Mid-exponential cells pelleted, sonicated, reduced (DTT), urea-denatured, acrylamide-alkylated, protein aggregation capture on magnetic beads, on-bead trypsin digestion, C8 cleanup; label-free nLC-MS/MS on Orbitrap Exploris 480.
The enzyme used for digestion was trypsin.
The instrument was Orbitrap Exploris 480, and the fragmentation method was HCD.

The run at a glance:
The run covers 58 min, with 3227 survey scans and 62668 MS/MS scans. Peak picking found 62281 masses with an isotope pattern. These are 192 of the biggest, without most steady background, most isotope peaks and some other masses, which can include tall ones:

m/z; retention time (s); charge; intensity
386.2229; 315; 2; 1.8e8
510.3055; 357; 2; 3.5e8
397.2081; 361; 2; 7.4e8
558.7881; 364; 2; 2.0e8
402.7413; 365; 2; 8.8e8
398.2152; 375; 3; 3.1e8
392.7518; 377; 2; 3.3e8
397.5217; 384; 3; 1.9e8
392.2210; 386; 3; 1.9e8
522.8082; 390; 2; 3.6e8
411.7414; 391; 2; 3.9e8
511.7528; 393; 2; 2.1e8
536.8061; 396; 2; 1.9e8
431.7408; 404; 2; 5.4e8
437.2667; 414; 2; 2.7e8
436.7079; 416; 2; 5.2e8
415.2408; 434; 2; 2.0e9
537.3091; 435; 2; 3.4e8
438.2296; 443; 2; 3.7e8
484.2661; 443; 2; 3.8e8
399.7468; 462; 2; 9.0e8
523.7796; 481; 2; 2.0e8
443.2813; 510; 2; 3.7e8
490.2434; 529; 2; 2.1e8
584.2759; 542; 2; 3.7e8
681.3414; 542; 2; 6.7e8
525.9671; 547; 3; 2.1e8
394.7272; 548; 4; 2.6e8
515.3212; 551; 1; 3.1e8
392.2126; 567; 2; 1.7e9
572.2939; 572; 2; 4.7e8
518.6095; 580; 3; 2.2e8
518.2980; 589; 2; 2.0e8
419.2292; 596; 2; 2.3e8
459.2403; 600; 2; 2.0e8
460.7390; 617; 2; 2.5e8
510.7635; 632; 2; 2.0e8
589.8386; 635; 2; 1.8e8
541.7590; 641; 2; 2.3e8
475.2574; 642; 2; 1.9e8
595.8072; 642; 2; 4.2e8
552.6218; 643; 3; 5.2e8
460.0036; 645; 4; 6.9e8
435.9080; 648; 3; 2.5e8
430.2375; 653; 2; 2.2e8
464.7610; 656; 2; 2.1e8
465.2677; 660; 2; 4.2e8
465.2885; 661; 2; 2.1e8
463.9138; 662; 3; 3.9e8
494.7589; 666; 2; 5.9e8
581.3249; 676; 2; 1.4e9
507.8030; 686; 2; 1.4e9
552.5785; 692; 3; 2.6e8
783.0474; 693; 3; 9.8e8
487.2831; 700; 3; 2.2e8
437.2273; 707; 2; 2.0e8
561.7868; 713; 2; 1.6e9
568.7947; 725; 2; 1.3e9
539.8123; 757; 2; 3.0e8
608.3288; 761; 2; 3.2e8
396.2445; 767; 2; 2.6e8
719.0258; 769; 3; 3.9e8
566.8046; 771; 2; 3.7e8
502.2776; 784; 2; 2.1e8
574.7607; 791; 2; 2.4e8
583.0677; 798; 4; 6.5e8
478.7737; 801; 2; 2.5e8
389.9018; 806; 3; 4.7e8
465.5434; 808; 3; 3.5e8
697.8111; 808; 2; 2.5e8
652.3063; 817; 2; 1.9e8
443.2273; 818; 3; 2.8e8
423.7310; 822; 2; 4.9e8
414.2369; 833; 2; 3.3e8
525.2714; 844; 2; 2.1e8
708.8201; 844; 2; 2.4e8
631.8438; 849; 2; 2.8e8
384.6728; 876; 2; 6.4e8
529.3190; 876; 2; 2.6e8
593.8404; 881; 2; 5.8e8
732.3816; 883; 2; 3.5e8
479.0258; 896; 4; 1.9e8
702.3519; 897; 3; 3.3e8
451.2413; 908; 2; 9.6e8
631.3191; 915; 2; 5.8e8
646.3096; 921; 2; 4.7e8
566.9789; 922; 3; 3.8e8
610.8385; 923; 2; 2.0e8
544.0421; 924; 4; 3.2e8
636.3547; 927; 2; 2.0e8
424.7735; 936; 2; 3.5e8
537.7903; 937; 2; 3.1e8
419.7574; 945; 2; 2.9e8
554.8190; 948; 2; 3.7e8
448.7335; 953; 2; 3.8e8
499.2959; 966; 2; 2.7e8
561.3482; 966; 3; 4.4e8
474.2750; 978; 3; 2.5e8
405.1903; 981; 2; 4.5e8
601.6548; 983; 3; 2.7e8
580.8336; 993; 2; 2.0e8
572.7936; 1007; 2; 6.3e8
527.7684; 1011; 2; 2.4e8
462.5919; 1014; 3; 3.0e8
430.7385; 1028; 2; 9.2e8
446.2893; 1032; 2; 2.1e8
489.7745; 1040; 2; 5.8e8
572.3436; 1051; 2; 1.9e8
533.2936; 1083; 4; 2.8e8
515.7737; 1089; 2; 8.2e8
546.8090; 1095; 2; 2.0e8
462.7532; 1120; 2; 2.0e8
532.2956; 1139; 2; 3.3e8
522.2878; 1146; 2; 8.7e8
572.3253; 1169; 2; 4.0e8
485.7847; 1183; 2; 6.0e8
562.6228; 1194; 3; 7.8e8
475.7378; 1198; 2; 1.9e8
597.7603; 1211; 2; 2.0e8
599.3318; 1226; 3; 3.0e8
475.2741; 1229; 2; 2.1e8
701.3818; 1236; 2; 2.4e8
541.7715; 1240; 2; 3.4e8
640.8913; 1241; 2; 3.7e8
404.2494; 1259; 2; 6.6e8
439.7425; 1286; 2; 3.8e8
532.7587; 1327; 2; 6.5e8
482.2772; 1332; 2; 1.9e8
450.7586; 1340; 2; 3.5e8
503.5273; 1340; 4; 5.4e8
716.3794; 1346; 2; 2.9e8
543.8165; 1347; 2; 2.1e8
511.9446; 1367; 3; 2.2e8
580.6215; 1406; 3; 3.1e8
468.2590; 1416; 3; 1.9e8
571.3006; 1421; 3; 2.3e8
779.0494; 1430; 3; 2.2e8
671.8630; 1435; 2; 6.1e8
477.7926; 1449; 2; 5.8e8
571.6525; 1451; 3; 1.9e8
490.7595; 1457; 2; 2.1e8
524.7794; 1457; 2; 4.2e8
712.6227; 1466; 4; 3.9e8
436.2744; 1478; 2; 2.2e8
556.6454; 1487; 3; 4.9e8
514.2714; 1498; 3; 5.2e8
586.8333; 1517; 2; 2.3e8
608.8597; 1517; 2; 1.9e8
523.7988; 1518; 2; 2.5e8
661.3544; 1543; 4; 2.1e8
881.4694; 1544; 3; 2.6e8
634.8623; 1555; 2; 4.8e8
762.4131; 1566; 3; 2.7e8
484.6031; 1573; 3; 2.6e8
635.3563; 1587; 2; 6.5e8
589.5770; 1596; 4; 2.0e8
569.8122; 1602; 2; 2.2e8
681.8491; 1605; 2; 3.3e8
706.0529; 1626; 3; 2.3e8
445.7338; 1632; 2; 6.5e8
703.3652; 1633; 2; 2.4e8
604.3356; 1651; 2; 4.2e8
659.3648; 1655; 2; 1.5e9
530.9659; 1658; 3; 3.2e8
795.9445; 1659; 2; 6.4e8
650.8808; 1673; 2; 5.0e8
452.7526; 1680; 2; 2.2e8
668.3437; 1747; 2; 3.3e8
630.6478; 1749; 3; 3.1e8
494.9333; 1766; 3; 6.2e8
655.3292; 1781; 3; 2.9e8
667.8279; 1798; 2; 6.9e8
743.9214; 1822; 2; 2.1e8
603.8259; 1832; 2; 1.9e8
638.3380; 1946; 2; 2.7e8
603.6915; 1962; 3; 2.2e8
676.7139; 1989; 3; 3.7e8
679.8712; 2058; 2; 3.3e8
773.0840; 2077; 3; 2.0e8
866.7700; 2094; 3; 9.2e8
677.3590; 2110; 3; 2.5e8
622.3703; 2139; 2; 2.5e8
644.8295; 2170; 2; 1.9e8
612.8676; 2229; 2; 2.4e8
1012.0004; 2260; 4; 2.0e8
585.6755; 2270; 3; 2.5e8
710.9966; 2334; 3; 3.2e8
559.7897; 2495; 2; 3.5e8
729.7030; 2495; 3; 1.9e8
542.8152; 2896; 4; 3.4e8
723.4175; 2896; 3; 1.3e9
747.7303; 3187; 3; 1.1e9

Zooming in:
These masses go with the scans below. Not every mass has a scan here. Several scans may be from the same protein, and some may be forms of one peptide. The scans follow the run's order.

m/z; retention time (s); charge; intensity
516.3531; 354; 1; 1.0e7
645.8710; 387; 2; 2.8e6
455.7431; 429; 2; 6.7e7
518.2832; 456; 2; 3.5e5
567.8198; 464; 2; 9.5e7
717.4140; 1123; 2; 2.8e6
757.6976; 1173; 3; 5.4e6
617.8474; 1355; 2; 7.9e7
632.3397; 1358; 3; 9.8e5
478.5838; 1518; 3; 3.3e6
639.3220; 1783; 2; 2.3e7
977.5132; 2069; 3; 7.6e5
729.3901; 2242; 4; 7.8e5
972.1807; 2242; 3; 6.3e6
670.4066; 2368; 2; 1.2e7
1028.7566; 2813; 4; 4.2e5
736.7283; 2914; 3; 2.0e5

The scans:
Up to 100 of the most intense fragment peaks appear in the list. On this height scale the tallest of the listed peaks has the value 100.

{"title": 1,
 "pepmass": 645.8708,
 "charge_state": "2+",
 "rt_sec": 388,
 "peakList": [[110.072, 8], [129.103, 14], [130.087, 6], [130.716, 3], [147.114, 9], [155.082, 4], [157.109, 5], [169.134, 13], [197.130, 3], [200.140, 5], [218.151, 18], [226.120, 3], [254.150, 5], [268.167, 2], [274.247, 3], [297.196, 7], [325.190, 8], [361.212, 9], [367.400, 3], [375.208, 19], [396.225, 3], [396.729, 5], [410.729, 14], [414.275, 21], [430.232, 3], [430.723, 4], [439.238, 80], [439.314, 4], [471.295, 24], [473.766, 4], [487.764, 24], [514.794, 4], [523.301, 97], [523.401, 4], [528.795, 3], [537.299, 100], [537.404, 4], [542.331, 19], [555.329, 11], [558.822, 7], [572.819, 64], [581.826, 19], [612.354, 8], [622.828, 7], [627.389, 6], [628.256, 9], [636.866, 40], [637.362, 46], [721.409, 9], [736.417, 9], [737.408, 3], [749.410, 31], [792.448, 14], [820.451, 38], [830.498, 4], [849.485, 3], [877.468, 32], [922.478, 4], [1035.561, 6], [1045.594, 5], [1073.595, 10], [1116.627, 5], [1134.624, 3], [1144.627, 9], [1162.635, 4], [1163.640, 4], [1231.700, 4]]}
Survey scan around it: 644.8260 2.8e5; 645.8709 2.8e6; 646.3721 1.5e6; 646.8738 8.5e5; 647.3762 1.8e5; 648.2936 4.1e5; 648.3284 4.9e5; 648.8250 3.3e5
Fragment matches: 110.072: Imm-H; 129.103: y1-H2O; 130.087: y1-NH3; 147.114: y1; 155.082: internal-GP; 169.134: internal-PV-CO; 197.130: internal-PV; 200.140: y2-H2O; 218.151: y2; 226.120: internal-AGP; 254.150: internal-GPV; 268.167: internal-PVA; 325.190: internal-AGPV; 375.208: b7^2+; 410.729: b8^2+; 414.275: y4; 430.232: b9-H2O^2+; 430.723: b9-NH3^2+; 439.238: b9^2+; 471.295: y5; 487.764: b10^2+; 537.299: b11^2+; 542.331: y6; 555.329: b5; 558.822: y12-H2O^2+; 572.819: b12^2+; 612.354: b6; 636.866: precursor-H2O^2+; 637.362: precursor-NH3^2+; 736.417: y8; 749.410: b7; 792.448: a8; 820.451: b8; 877.468: b9; 922.478: y10; 1035.561: y11; 1045.594: a11; 1073.595: b11; 1116.627: y12-H2O; 1134.624: y12; 1144.627: b12
Ranked matches:
1. RVIGEGHAGPVAK (high, 99%)

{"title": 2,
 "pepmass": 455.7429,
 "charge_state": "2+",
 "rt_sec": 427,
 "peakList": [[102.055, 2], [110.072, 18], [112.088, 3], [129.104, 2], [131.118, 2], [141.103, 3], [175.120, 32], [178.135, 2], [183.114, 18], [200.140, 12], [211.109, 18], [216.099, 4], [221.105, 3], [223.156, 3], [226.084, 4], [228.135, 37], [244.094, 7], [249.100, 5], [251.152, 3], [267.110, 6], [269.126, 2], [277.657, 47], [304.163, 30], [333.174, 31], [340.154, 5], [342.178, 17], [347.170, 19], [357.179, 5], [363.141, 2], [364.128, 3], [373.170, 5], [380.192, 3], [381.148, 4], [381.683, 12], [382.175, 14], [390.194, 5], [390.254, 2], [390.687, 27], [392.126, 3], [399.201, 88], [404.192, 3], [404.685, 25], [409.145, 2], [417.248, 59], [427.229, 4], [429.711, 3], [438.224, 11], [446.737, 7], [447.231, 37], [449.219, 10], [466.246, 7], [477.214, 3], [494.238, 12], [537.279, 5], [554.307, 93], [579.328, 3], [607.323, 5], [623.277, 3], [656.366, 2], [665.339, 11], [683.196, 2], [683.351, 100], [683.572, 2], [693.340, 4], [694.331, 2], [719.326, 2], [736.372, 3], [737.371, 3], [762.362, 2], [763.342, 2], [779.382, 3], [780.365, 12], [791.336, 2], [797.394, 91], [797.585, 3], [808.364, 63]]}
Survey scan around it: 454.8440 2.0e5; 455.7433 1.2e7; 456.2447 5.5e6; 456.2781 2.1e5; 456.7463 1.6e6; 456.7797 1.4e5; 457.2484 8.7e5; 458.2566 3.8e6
Fragment matches: 102.055: Imm-E; 110.072: Imm-H; 112.088: Imm-R-NH3; 175.120: y1; 200.140: a2; 211.109: b2-NH3; 216.099: internal-NE-CO; 223.156: internal-HI-CO; 226.084: internal-NE-H2O; 228.135: b2; 244.094: internal-NE; 249.100: internal-EH-H2O; 251.152: internal-HI; 267.110: internal-EH; 277.657: y4^2+; 304.163: y2; 333.174: y5-H2O^2+; 340.154: b3-NH3; 342.178: y5^2+; 357.179: b3; 380.192: internal-EHI; 390.194: y6-H2O^2+; 390.687: y6-NH3^2+; 399.201: y6^2+; 417.248: y3; 446.737: precursor-H2O^2+; 447.231: precursor-NH3^2+; 466.246: a4; 477.214: b4-NH3; 494.238: b4; 537.279: y4-NH3; 554.307: y4; 579.328: a5; 607.323: b5; 665.339: y5-H2O; 683.351: y5; 736.372: b6; 779.382: y6-H2O; 780.365: y6-NH3; 797.394: y6
Ranked matches:
1. LNEHIER (high, 99%)

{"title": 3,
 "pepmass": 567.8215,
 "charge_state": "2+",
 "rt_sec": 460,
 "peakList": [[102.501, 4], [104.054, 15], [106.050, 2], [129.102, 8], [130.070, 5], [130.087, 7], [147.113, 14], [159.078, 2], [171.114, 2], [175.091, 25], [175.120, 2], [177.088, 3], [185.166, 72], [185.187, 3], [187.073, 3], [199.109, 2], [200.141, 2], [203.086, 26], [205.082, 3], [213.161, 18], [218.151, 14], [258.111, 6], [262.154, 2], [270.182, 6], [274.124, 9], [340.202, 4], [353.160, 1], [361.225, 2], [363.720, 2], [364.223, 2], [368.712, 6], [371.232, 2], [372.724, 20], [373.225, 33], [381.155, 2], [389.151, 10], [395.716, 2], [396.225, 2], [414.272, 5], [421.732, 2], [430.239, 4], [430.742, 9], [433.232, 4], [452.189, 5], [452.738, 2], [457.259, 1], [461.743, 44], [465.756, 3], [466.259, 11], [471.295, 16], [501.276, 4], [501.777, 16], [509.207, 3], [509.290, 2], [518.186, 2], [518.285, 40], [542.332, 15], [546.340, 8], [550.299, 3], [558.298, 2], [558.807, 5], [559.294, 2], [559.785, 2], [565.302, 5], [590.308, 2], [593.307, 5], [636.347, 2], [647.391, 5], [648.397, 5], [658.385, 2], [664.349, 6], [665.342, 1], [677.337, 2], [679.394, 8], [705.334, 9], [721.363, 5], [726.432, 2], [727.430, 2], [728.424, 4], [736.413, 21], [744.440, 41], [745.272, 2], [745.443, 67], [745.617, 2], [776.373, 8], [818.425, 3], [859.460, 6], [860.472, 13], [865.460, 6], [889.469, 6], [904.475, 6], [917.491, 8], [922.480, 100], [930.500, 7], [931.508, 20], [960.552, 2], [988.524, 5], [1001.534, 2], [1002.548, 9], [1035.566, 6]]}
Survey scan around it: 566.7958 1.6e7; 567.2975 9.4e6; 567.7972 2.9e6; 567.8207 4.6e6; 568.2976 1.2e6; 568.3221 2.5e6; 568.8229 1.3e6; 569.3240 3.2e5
Compared with scan 1, this peptide measures about 156.10 Da lighter. The peaks in common include scan 1's y1, y2, y4, y5, y6, y8, y10 and y11. Moved by the same mass: that scan's b7 to 593.307 (b6 here), b8 to 664.349 (b7 here), b9 to 721.363 (b8 here), b11 to 917.491 (b10 here), b12 to 988.524 (b11 here).
Fragment matches: 129.102: y1-H2O; 130.087: y1-NH3; 147.113: y1; 159.078: internal-GE-CO; 171.114: internal-IG; 185.166: a2; 187.073: internal-GE; 200.141: y2-H2O; 213.161: b2; 218.151: y2; 270.182: b3; 340.202: y7^2+; 368.712: y8^2+; 381.155: internal-GEGH; 414.272: y4; 433.232: y9^2+; 452.738: y10-H2O^2+; 461.743: y10^2+; 471.295: y5; 518.285: y11^2+; 542.332: y6; 593.307: b6; 636.347: a7; 664.349: b7; 679.394: y7; 721.363: b8; 736.413: y8; 818.425: b9; 865.460: y9; 904.475: y10-H2O; 917.491: b10; 922.480: y10; 988.524: b11; 1035.566: y11
Ranked matches:
1. VIGEGHAGPVAK (high, 99%)
Likely interfering peptide: MAADPTGKVSR, charge 2, m/z 566.80; its peaks: 175.120: y1; 203.086: b2; 262.154: y2; 274.124: b3; 389.151: b4; 546.340: y5; 647.391: y6; 744.440: y7; 930.500: y9

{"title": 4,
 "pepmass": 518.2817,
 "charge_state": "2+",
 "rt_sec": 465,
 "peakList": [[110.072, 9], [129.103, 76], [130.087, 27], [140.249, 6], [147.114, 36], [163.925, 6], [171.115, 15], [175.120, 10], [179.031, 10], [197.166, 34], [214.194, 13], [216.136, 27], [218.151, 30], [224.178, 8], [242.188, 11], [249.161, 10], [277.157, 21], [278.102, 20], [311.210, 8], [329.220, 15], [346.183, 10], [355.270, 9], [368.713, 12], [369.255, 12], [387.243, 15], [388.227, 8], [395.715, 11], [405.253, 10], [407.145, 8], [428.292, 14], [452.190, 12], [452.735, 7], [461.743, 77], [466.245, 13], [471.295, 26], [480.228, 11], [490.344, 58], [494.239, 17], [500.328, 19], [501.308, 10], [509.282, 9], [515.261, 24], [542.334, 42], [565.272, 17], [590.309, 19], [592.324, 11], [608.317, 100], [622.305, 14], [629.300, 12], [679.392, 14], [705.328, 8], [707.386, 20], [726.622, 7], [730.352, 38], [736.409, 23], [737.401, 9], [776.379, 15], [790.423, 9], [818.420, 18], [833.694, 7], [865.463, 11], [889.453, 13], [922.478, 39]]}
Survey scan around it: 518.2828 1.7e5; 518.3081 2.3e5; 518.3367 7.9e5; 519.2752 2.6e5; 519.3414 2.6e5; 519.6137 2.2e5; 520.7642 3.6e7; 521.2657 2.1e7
Against scan 3, this peptide measures about 99.08 Da lighter. Shared peaks include that scan's y5, y6, y7, y8, y8^2+, y9, y10 and y10^2+. Moved by the same mass: scan 3's b6 to 494.239 (b5 here), b7 to 565.272 (b6 here), b10 to 818.420 (b9 here), b11 to 889.453 (b10 here).
Fragment matches: 110.072: Imm-H; 129.103: y1-H2O; 130.087: y1-NH3; 147.114: y1; 171.115: b2; 218.151: y2; 368.713: y8^2+; 452.735: y10-H2O^2+; 461.743: y10^2+; 466.245: a5; 471.295: y5; 494.239: b5; 509.282: precursor-H2O^2+; 542.334: y6; 565.272: b6; 622.305: b7; 679.392: y7; 736.409: y8; 790.423: a9; 818.420: b9; 865.463: y9; 889.453: b10; 922.478: y10
Ranked matches:
1. IGEGHAGPVAK (fairly high, 90%)

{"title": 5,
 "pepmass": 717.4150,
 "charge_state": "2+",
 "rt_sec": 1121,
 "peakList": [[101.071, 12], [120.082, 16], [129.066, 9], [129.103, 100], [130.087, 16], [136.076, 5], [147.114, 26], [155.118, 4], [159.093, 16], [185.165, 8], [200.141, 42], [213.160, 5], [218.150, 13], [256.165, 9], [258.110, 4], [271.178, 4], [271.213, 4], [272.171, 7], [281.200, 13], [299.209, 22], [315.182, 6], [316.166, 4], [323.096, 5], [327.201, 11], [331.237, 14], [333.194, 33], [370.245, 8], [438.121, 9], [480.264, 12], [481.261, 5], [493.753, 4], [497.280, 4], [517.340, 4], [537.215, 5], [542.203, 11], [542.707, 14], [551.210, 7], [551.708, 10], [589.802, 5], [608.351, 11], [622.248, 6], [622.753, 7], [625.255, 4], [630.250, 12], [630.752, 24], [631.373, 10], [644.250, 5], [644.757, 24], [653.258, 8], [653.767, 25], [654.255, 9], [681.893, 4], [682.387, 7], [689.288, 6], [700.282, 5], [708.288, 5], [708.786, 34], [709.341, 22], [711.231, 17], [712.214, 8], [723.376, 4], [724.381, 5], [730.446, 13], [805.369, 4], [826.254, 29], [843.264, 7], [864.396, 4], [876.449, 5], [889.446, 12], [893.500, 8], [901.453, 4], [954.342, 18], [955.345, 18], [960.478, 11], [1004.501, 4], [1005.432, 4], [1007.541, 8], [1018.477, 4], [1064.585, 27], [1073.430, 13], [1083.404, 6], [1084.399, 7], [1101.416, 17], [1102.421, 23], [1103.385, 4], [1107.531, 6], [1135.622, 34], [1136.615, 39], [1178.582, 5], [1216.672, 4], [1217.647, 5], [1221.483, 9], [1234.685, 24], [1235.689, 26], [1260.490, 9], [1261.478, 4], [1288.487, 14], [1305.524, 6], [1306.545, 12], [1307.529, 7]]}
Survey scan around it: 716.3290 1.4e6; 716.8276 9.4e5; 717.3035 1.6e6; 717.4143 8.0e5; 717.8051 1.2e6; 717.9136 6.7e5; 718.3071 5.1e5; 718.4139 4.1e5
Fragment matches: 129.103: y1-H2O; 130.087: y1-NH3; 136.076: Imm-Y; 147.114: y1; 200.141: b2; 218.150: y2; 271.213: a3; 281.200: b3-H2O; 299.209: b3; 331.237: y3; 370.245: b4; 493.753: b10-H2O^2+; 517.340: y5; 631.373: y6; 681.893: y13^2+; 730.446: y7; 893.500: y8; 1004.501: b10; 1007.541: y9; 1064.585: y10; 1135.622: y11; 1216.672: b12; 1217.647: y12-NH3; 1234.685: y12; 1235.689: y12 iso1
Ranked matches:
1. AKVAGNYVNSVLAK (high, 99%)

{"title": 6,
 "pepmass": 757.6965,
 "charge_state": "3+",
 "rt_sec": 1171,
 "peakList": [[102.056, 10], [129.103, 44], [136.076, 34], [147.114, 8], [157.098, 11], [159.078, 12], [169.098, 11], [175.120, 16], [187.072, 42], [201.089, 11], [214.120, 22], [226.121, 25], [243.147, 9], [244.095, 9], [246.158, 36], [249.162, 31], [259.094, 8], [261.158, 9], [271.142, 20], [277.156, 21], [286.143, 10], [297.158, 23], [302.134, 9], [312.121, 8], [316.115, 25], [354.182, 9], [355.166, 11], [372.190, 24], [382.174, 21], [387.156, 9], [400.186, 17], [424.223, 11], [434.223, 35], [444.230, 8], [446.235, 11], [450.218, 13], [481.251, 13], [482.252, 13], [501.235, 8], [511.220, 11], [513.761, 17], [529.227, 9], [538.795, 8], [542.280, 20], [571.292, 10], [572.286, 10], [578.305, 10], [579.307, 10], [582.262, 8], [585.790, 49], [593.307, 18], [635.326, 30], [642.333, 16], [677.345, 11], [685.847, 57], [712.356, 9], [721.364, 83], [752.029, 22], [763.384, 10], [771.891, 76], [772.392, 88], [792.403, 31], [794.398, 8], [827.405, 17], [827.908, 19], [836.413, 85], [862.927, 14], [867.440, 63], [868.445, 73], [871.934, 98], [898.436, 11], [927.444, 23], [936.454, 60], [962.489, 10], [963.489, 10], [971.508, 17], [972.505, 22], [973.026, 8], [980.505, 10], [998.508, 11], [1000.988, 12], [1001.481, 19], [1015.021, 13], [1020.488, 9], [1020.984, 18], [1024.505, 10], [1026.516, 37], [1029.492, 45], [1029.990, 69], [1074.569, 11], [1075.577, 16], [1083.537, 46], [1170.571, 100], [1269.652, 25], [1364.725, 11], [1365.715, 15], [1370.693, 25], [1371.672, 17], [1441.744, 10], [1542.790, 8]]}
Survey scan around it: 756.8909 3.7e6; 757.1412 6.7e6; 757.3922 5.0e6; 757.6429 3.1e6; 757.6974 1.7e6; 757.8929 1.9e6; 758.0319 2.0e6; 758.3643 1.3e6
Fragment matches: 102.056: Imm-E; 129.103: internal-GV-CO; 157.098: internal-GV; 159.078: internal-GE-CO; 175.120: y1; 187.072: internal-GE; 201.089: internal-EA; 214.120: b3; 243.147: a4; 246.158: y2; 259.094: internal-EE; 271.142: b4; 286.143: internal-VGE; 297.158: y5^2+; 302.134: internal-AET; 316.115: internal-GEE; 372.190: a5; 382.174: b5-H2O; 387.156: internal-GEEA; 400.186: b5; 446.235: y4; 501.235: a6; 511.220: b6-H2O; 513.761: y9^2+; 529.227: b6; 542.280: y10^2+; 582.262: b7-H2O; 585.790: y11^2+; 593.307: y5; 635.326: y12^2+; 677.345: y13-NH3^2+; 685.847: y13^2+; 712.356: y14-H2O^2+; 721.364: y6; 752.029: precursor-NH3^3+; 763.384: y15-NH3^2+; 771.891: y15^2+; 772.392: y15^2+ iso1; 792.403: y7; 827.405: y16-H2O^2+; 827.908: y16-NH3^2+; 836.413: y16^2+; 862.927: y17-H2O^2+; 871.934: y17^2+; 927.444: y18-H2O^2+; 936.454: y18^2+; 1000.988: y19^2+; 1001.481: y19^2+ iso1; 1020.488: y20-H2O^2+; 1020.984: y20-NH3^2+; 1026.516: y9; 1029.492: y20^2+; 1029.990: y20^2+ iso1; 1083.537: y10; 1170.571: y11; 1269.652: y12; 1370.693: y13; 1441.744: y14; 1542.790: y15
Ranked matches:
1. GGVGEEAETATVSGPHAQFAEAR (high, 99%)
Likely interfering peptide: IYYKNESVSPAGSHKPNTAIPQAFYNK, charge 4, m/z 756.89; its peaks: 147.114: y1; 261.158: y2; 277.156: b2; 424.223: y3; 571.292: y4; 642.333: y5; 867.440: y7; 898.436: b7

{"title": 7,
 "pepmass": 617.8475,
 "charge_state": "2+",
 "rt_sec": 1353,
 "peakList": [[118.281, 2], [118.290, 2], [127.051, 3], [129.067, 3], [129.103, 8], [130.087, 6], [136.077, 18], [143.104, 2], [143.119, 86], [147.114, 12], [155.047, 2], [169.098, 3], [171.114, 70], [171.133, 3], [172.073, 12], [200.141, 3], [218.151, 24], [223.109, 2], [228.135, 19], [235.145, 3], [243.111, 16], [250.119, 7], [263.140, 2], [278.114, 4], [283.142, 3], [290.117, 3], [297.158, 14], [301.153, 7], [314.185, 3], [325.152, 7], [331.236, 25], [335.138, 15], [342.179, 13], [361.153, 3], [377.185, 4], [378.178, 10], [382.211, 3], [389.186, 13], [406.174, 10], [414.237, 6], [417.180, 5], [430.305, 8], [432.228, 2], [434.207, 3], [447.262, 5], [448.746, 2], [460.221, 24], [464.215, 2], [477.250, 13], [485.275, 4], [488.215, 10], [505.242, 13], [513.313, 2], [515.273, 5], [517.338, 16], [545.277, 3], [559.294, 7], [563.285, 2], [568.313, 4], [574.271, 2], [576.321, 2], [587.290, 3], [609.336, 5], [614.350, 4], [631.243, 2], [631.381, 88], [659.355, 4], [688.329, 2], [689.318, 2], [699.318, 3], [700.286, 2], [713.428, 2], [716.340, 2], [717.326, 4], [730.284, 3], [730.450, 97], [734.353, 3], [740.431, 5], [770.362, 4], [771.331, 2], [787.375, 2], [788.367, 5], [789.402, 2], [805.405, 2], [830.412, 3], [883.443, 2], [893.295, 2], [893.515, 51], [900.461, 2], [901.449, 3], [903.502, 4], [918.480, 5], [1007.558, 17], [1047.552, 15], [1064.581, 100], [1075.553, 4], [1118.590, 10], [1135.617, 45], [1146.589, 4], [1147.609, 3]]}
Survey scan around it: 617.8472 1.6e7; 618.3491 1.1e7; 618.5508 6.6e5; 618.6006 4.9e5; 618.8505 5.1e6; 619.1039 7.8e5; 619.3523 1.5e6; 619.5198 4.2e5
Against scan 5, the neutral mass is about 199.13 Da lighter. Recurring here: scan 5's y3, y5, y6, y7, y8, y9, y10 and y11. Shifted by that mass: that scan's b4 to 171.114 (b2 here).
Fragment matches: 129.067: internal-AG; 129.103: y1-H2O; 130.087: y1-NH3; 136.077: Imm-Y; 143.119: a2; 147.114: y1; 171.114: b2; 172.073: internal-GN; 200.141: a3; 218.151: y2; 228.135: b3; 235.145: internal-YV-CO; 243.111: internal-AGN; 250.119: internal-NY-CO; 263.140: internal-YV; 278.114: internal-NY; 283.142: internal-VNS-H2O; 301.153: internal-VNS; 314.185: a4; 325.152: b4-NH3; 331.236: y3; 335.138: internal-GNY; 342.179: b4; 377.185: internal-NYV; 406.174: internal-AGNY; 414.237: internal-NSVL; 430.305: y4; 434.207: internal-GNYV; 447.262: y8^2+; 464.215: internal-YVNS; 477.250: a5; 488.215: b5-NH3; 505.242: b5; 517.338: y5; 568.313: y11^2+; 587.290: b6-NH3; 609.336: precursor-NH3^2+; 614.350: y6-NH3; 631.381: y6; 713.428: y7-NH3; 730.450: y7; 787.375: b8-H2O; 788.367: b8-NH3; 893.515: y8; 1007.558: y9; 1047.552: y10-NH3; 1064.581: y10; 1118.590: y11-NH3; 1135.617: y11
Ranked matches:
1. VAGNYVNSVLAK (high, 99%)

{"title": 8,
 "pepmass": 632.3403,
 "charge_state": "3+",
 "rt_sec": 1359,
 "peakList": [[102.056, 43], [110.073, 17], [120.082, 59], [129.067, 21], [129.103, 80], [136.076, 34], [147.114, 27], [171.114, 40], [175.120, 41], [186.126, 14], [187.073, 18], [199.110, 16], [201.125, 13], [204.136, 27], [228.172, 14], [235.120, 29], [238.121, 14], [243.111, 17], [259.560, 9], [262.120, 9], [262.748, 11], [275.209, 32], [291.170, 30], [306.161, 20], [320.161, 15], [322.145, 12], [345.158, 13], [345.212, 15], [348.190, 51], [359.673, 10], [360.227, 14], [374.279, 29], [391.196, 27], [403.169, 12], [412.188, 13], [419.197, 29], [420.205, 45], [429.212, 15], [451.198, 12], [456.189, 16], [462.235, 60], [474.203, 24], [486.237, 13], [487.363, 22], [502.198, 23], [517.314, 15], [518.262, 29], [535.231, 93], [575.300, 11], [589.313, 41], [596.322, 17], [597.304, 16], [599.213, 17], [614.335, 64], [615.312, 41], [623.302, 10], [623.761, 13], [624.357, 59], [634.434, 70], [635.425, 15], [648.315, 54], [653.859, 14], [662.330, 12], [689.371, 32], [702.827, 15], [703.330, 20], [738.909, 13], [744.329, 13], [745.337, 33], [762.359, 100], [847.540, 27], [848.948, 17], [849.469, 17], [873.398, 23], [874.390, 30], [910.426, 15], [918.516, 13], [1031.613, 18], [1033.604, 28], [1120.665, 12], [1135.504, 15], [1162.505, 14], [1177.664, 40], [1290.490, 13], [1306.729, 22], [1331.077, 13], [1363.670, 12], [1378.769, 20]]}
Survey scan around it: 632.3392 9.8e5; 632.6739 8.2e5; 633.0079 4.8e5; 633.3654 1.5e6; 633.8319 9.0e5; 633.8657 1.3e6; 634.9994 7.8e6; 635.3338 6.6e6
Fragment matches: 102.056: Imm-E; 120.082: Imm-F; 129.103: y1-H2O; 136.076: Imm-Y; 147.114: y1; 171.114: a2; 199.110: b2; 238.121: b3-H2O; 275.209: y2; 320.161: internal-GYV; 360.227: internal-VFI; 374.279: y3; 419.197: b4; 487.363: y4; 517.314: y9^2+; 518.262: b5; 589.313: b6; 634.434: y5; 653.859: y12^2+; 689.371: y13^2+; 738.909: y14^2+; 847.540: y7; 848.948: y16^2+; 1033.604: y9; 1162.505: b12; 1177.664: y11; 1306.729: y12
Ranked matches:
1. PTGYVAEGSGENVFIVKK (high, 99%)

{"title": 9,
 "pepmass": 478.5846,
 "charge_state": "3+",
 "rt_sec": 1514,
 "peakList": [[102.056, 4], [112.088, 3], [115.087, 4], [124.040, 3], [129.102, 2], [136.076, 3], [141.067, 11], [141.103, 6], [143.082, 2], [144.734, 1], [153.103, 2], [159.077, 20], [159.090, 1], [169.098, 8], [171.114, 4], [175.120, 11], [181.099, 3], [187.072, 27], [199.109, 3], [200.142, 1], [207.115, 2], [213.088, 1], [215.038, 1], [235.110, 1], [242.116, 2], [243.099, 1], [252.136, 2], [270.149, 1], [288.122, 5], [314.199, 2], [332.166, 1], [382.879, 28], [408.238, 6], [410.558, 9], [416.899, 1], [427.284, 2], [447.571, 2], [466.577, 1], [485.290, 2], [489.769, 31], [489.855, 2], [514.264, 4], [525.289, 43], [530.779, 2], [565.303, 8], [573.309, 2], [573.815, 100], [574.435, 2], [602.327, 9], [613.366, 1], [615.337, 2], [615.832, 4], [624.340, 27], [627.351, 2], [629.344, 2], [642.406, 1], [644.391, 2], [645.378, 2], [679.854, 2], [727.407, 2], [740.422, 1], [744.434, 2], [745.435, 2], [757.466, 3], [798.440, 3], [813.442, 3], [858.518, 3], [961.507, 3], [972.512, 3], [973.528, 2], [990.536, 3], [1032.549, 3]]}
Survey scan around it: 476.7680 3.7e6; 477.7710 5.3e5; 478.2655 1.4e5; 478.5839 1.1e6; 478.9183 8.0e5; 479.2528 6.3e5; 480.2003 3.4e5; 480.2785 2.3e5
Fragment matches: 102.056: Imm-E; 112.088: Imm-R-NH3; 136.076: Imm-Y; 141.103: internal-PA-CO; 159.077: a2; 159.090: Imm-W; 169.098: internal-PA; 171.114: internal-TP-CO; 175.120: y1; 181.099: internal-TP-H2O; 187.072: b2; 199.109: internal-TP; 207.115: internal-AY-CO; 235.110: internal-AY; 288.122: b3; 314.199: y2-NH3; 382.879: y9^3+; 408.238: y6^2+; 427.284: y3-NH3; 489.769: y7^2+; 525.289: y8^2+; 565.303: y9-NH3^2+; 573.815: y9^2+; 613.366: y4-NH3; 615.337: y10-H2O^2+; 615.832: y10-NH3^2+; 624.340: y10^2+; 679.854: y11-H2O^2+; 727.407: y5-NH3; 744.434: y5; 798.440: y6-NH3; 961.507: y7-NH3; 1032.549: y8-NH3
Ranked matches:
1. GETPAYANWLRR (high, 99%)

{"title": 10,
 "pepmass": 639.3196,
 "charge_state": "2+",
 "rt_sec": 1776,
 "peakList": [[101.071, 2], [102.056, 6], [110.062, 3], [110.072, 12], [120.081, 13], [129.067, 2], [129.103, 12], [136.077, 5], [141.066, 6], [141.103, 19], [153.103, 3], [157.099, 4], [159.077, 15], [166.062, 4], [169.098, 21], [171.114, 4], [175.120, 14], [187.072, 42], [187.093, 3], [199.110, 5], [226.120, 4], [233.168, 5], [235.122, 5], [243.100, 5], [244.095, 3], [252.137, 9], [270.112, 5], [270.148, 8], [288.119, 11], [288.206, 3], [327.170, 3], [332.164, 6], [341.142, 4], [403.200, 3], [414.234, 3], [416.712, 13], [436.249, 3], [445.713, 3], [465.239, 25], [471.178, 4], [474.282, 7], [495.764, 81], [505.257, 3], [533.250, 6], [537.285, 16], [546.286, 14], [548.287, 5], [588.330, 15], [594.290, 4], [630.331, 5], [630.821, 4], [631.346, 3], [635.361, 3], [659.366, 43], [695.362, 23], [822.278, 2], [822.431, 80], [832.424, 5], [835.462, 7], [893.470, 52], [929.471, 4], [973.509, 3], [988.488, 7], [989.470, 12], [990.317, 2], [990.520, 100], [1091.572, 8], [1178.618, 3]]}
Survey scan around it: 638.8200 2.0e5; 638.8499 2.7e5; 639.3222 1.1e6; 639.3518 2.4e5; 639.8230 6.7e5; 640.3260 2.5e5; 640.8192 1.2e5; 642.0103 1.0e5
Compared with scan 9, this peptide measures about 156.11 Da lighter. Recurring here: that scan's b2, b3 and y1. Shifted by that mass, divided by the ion's charge: that scan's y5 to 588.330 (y4 here), y9^2+ to 495.764 (y8^2+ here), y10^2+ to 546.286 (y9^2+ here).
Fragment matches: 102.056: Imm-E; 136.077: Imm-Y; 141.103: internal-PA-CO; 159.077: a2; 169.098: internal-PA; 171.114: internal-TP-CO; 175.120: y1; 187.072: b2; 199.110: internal-TP; 252.137: internal-TPA-H2O; 270.112: b3-H2O; 270.148: internal-TPA; 288.119: b3; 288.206: y2; 332.164: internal-PAY; 403.200: internal-PAYA; 474.282: y3; 495.764: y8^2+; 537.285: y9-H2O^2+; 546.286: y9^2+; 588.330: y4; 659.366: y5; 822.431: y6; 893.470: y7; 990.520: y8; 1091.572: y9
Ranked matches:
1. GETPAYANWLR (high, 99%)

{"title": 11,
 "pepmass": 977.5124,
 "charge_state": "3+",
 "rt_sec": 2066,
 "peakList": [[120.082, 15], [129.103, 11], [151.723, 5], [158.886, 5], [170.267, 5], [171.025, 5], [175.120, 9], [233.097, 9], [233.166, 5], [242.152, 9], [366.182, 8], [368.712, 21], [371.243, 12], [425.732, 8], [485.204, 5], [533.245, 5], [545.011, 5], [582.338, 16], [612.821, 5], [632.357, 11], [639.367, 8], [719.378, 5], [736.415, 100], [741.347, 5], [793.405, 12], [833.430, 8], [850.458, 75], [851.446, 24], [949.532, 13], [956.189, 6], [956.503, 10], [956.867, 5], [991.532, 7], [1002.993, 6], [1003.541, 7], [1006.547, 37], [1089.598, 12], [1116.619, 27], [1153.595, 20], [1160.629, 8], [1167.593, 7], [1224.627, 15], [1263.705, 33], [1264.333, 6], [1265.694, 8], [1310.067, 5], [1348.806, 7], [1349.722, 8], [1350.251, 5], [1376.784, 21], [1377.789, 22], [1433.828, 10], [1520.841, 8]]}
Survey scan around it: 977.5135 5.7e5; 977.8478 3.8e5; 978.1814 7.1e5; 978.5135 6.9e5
Fragment matches: 120.082: Imm-F; 175.120: y1; 233.097: b2; 366.182: internal-NPGP; 368.712: y7^2+; 371.243: y3; 425.732: y8^2+; 582.338: y5; 612.821: y12^2+; 632.357: b11^2+; 639.367: y6; 719.378: y7-NH3; 736.415: y7; 793.405: b7; 833.430: y8-NH3; 850.458: y8; 949.532: y9; 1003.541: b9; 1006.547: y10; 1116.619: b10; 1153.595: y11; 1160.629: y12-CH4SO; 1224.627: y12; 1263.705: b11; 1349.722: y26^2+; 1376.784: b12; 1377.789: b12 iso1; 1433.828: b13; 1520.841: b14
Ranked matches:
1. MTAGYIRPLIFIGSGEAM[Oxidation]GVNPGPNPVR (high, 99%)

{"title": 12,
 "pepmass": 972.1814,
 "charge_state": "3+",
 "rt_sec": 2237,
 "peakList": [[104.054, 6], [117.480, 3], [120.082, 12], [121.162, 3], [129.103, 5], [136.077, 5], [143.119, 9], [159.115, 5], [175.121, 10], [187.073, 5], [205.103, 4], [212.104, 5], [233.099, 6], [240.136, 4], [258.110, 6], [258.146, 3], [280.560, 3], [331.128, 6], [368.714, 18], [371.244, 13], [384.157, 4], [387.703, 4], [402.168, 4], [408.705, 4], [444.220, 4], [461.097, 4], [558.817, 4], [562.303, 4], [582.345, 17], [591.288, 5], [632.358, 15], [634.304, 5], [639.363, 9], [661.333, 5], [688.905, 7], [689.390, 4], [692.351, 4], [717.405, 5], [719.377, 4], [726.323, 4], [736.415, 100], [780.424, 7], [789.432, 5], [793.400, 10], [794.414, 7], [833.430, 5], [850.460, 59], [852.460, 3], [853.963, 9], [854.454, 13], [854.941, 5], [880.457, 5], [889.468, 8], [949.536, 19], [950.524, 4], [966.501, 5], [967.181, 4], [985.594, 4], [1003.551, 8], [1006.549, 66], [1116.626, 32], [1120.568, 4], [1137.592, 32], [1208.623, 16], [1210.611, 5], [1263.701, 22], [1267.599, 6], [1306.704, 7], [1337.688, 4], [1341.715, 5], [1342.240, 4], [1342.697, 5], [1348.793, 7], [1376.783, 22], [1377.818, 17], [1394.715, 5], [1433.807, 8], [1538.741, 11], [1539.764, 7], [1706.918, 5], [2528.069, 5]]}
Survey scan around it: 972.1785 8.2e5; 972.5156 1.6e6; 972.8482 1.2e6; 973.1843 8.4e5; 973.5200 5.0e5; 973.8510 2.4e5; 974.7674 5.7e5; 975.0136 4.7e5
Against scan 11, this peptide measures about 15.99 Da lighter. The peaks in common include that scan's y3, y5, y6, y7, y7^2+, y8, y9 and y10. Shifted by that mass, divided by the ion's charge: that scan's y11 to 1137.592, y12 to 1208.623, y26^2+ to 1341.715.
Fragment matches: 104.054: Imm-M; 120.082: Imm-F; 136.077: Imm-Y; 175.121: y1; 187.073: internal-GE; 205.103: a2; 212.104: internal-NP; 233.099: b2; 240.136: internal-IGS-H2O; 258.110: internal-GEA; 258.146: internal-IGS; 331.128: internal-GSGE; 368.714: y7^2+; 371.244: y3; 558.817: b10^2+; 562.303: internal-PGPNPV; 582.345: y5; 632.358: b11^2+; 639.363: y6; 688.905: b12^2+; 717.405: b13^2+; 719.377: y7-NH3; 736.415: y7; 780.424: b15-H2O^2+; 789.432: b15^2+; 793.400: b7; 833.430: y8-NH3; 850.460: y8; 853.963: b16^2+; 880.457: b17-H2O^2+; 889.468: b17^2+; 949.536: y9; 966.501: precursor-NH3^3+; 1003.551: b9; 1006.549: y10; 1116.626: b10; 1120.568: y11-NH3; 1137.592: y11; 1208.623: y12; 1263.701: b11; 1337.688: y13; 1341.715: y26^2+; 1348.793: a12; 1376.783: b12; 1394.715: y14; 1433.807: b13; 1538.741: y16; 1706.918: b16
Ranked matches:
1. MTAGYIRPLIFIGSGEAMGVNPGPNPVR (high, 99%)

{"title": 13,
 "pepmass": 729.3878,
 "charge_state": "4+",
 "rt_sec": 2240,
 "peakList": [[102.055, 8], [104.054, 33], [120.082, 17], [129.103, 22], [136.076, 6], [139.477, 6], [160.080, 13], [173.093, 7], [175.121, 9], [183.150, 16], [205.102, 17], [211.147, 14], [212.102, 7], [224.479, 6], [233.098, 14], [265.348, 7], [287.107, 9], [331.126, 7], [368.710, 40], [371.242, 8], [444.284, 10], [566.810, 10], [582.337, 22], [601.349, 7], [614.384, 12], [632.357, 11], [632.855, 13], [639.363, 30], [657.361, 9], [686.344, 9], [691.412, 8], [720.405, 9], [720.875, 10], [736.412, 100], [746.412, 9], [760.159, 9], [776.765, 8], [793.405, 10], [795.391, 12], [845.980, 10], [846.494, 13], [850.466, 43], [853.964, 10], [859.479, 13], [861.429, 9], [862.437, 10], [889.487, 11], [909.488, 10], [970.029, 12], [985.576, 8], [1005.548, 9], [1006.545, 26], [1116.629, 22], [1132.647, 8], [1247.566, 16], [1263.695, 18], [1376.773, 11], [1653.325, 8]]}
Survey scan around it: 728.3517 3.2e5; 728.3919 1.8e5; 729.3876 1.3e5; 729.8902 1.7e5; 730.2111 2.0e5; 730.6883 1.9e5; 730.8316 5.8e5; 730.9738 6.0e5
Same neutral mass as scan 12, in a different charge state and at about the same time. Recurring here: scan 12's y1, y3, y5, y6, y7, y7^2+, y8 and y10.
Fragment matches: 102.055: Imm-E; 104.054: Imm-M; 120.082: Imm-F; 136.076: Imm-Y; 173.093: internal-TA; 175.121: y1; 183.150: internal-PL-CO; 205.102: a2; 211.147: internal-PL; 212.102: internal-NP; 233.098: b2; 331.126: internal-GSGE; 368.710: y7^2+; 371.242: y3; 582.337: y5; 632.357: b11^2+; 632.855: b11^2+ iso1; 639.363: y6; 736.412: y7; 793.405: b7; 850.466: y8; 853.964: b16^2+; 889.487: b17^2+; 1006.545: y10; 1116.629: b10; 1263.695: b11; 1376.773: b12
Ranked matches:
1. MTAGYIRPLIFIGSGEAMGVNPGPNPVR (fairly high, 90%)

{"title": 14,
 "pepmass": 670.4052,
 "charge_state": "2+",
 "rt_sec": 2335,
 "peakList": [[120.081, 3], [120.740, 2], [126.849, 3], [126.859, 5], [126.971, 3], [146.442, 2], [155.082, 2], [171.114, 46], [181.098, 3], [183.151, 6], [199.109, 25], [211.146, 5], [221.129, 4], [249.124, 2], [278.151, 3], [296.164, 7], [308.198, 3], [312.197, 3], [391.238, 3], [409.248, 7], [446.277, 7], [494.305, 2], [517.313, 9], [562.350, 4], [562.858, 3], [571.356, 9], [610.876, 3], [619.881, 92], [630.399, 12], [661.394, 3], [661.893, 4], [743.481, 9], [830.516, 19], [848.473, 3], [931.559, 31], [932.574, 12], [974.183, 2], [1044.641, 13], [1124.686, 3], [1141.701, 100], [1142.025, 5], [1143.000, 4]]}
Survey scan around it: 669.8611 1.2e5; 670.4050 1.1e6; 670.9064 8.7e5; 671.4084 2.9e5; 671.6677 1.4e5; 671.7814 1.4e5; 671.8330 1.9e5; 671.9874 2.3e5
Fragment matches: 171.114: a2; 181.098: b2-H2O; 183.151: internal-PL-CO; 199.109: b2; 211.146: internal-PL; 278.151: b3-H2O; 296.164: b3; 308.198: internal-PPL; 312.197: internal-PLT; 391.238: b4-H2O; 409.248: b4; 446.277: y4; 517.313: y5; 562.350: y11-H2O^2+; 571.356: y11^2+; 610.876: y12-H2O^2+; 619.881: y12^2+; 630.399: y6; 661.394: precursor-H2O^2+; 661.893: precursor-NH3^2+; 743.481: y7; 830.516: y8; 931.559: y9; 1044.641: y10; 1124.686: y11-NH3; 1141.701: y11
Ranked matches:
1. TPPLTSILAGITR (high, 99%)

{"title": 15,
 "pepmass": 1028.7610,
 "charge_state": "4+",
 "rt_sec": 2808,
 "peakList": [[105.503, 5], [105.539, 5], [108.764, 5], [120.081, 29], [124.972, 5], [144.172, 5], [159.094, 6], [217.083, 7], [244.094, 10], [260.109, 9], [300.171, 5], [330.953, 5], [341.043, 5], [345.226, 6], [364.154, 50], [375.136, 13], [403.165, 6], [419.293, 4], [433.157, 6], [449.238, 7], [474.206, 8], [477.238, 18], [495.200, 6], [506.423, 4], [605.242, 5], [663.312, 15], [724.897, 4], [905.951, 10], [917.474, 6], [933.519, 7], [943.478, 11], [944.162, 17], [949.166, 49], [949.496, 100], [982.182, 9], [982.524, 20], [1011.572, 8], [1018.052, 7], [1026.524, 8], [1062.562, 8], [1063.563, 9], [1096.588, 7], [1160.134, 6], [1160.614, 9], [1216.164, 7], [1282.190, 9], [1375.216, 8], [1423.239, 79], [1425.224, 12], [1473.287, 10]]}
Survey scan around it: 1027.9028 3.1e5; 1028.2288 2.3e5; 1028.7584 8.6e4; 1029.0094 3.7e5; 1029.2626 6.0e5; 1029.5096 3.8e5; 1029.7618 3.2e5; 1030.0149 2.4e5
Fragment matches: 120.081: Imm-F; 159.094: Imm-W; 217.083: b2; 244.094: internal-DQ; 260.109: internal-GAM; 300.171: internal-IW; 345.226: y3; 364.154: b3; 375.136: internal-MDGA; 433.157: internal-WMD; 477.238: b4; 663.312: b5; 933.519: y9; 949.166: y25^3+; 949.496: y25^3+ iso1; 982.182: y26^3+; 982.524: y26^3+ iso1; 1018.052: y18^2+; 1096.588: y10; 1160.134: y21^2+; 1423.239: y25^2+
Ranked matches:
1. TDFIWMDGAMVPWDQANVHVLTHTLHYGVGVFEGIR (fairly high, 90%)

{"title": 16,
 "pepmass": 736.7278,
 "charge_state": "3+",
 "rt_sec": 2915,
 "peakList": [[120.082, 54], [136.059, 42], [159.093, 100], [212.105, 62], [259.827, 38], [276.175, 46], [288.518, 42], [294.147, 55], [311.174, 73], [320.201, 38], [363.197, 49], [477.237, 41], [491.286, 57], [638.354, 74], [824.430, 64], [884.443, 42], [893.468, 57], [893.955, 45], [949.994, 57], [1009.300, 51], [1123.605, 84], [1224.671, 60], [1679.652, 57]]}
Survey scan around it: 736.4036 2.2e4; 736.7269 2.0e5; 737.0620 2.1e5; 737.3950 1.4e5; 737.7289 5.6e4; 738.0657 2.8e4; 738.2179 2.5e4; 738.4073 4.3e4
Fragment matches: 120.082: Imm-F; 159.093: Imm-W; 212.105: b2; 276.175: internal-FK; 294.147: b3-NH3; 311.174: b3; 477.237: internal-DFLT; 491.286: y4; 638.354: y5; 824.430: y6; 884.443: y14-NH3^2+; 1123.605: y8
Ranked matches:
1. NPVLGQDFLTWLWFKSEK (fairly high, 90%)

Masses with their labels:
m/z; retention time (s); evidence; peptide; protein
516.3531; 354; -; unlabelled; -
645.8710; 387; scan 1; RVIGEGHAGPVAK; ilvE
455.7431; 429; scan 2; LNEHIER; ilvE
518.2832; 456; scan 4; IGEGHAGPVAK; ilvE
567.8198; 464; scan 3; VIGEGHAGPVAK; ilvE
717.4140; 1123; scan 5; AKVAGNYVNSVLAK; ilvE
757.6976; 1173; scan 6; GGVGEEAETATVSGPHAQFAEAR; Uncharacterized protein (A0A4P6HMU5)
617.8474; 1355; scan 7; VAGNYVNSVLAK; ilvE
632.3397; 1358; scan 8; PTGYVAEGSGENVFIVKK; ilvE
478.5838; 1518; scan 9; GETPAYANWLRR; ilvE
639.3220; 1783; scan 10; GETPAYANWLR; ilvE
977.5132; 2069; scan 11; MTAGYIRPLIFIGSGEAM[Oxidation]GVNPGPNPVR; ilvE
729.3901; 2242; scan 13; MTAGYIRPLIFIGSGEAMGVNPGPNPVR; ilvE
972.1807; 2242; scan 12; MTAGYIRPLIFIGSGEAMGVNPGPNPVR; ilvE
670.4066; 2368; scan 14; TPPLTSILAGITR; ilvE
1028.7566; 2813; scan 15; TDFIWMDGAMVPWDQANVHVLTHTLHYGVGVFEGIR; ilvE
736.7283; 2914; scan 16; NPVLGQDFLTWLWFKSEK; Uncharacterized protein (A0A4P6HMU5)

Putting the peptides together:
- Scans 1, 2, 3, 4, 5, 7, 8, 9, 10, 11, 12, 13, 14 and 15: 12 peptides of Branched-chain-amino-acid aminotransferase (ilvE, A0A4P6HRL7, Solidesulfovibrio carbinolicus). These scans cover residues 5-40, 54-60, 92-119, 159-172, 188-205, 210-222, 270-282 and 294-305 of its 308 residues.
- Scans 6 and 16: 2 peptides of Uncharacterized protein (C3Y92_15505, A0A4P6HMU5, Solidesulfovibrio carbinolicus). These scans cover residues 10-27 and 52-74 of its 175 residues.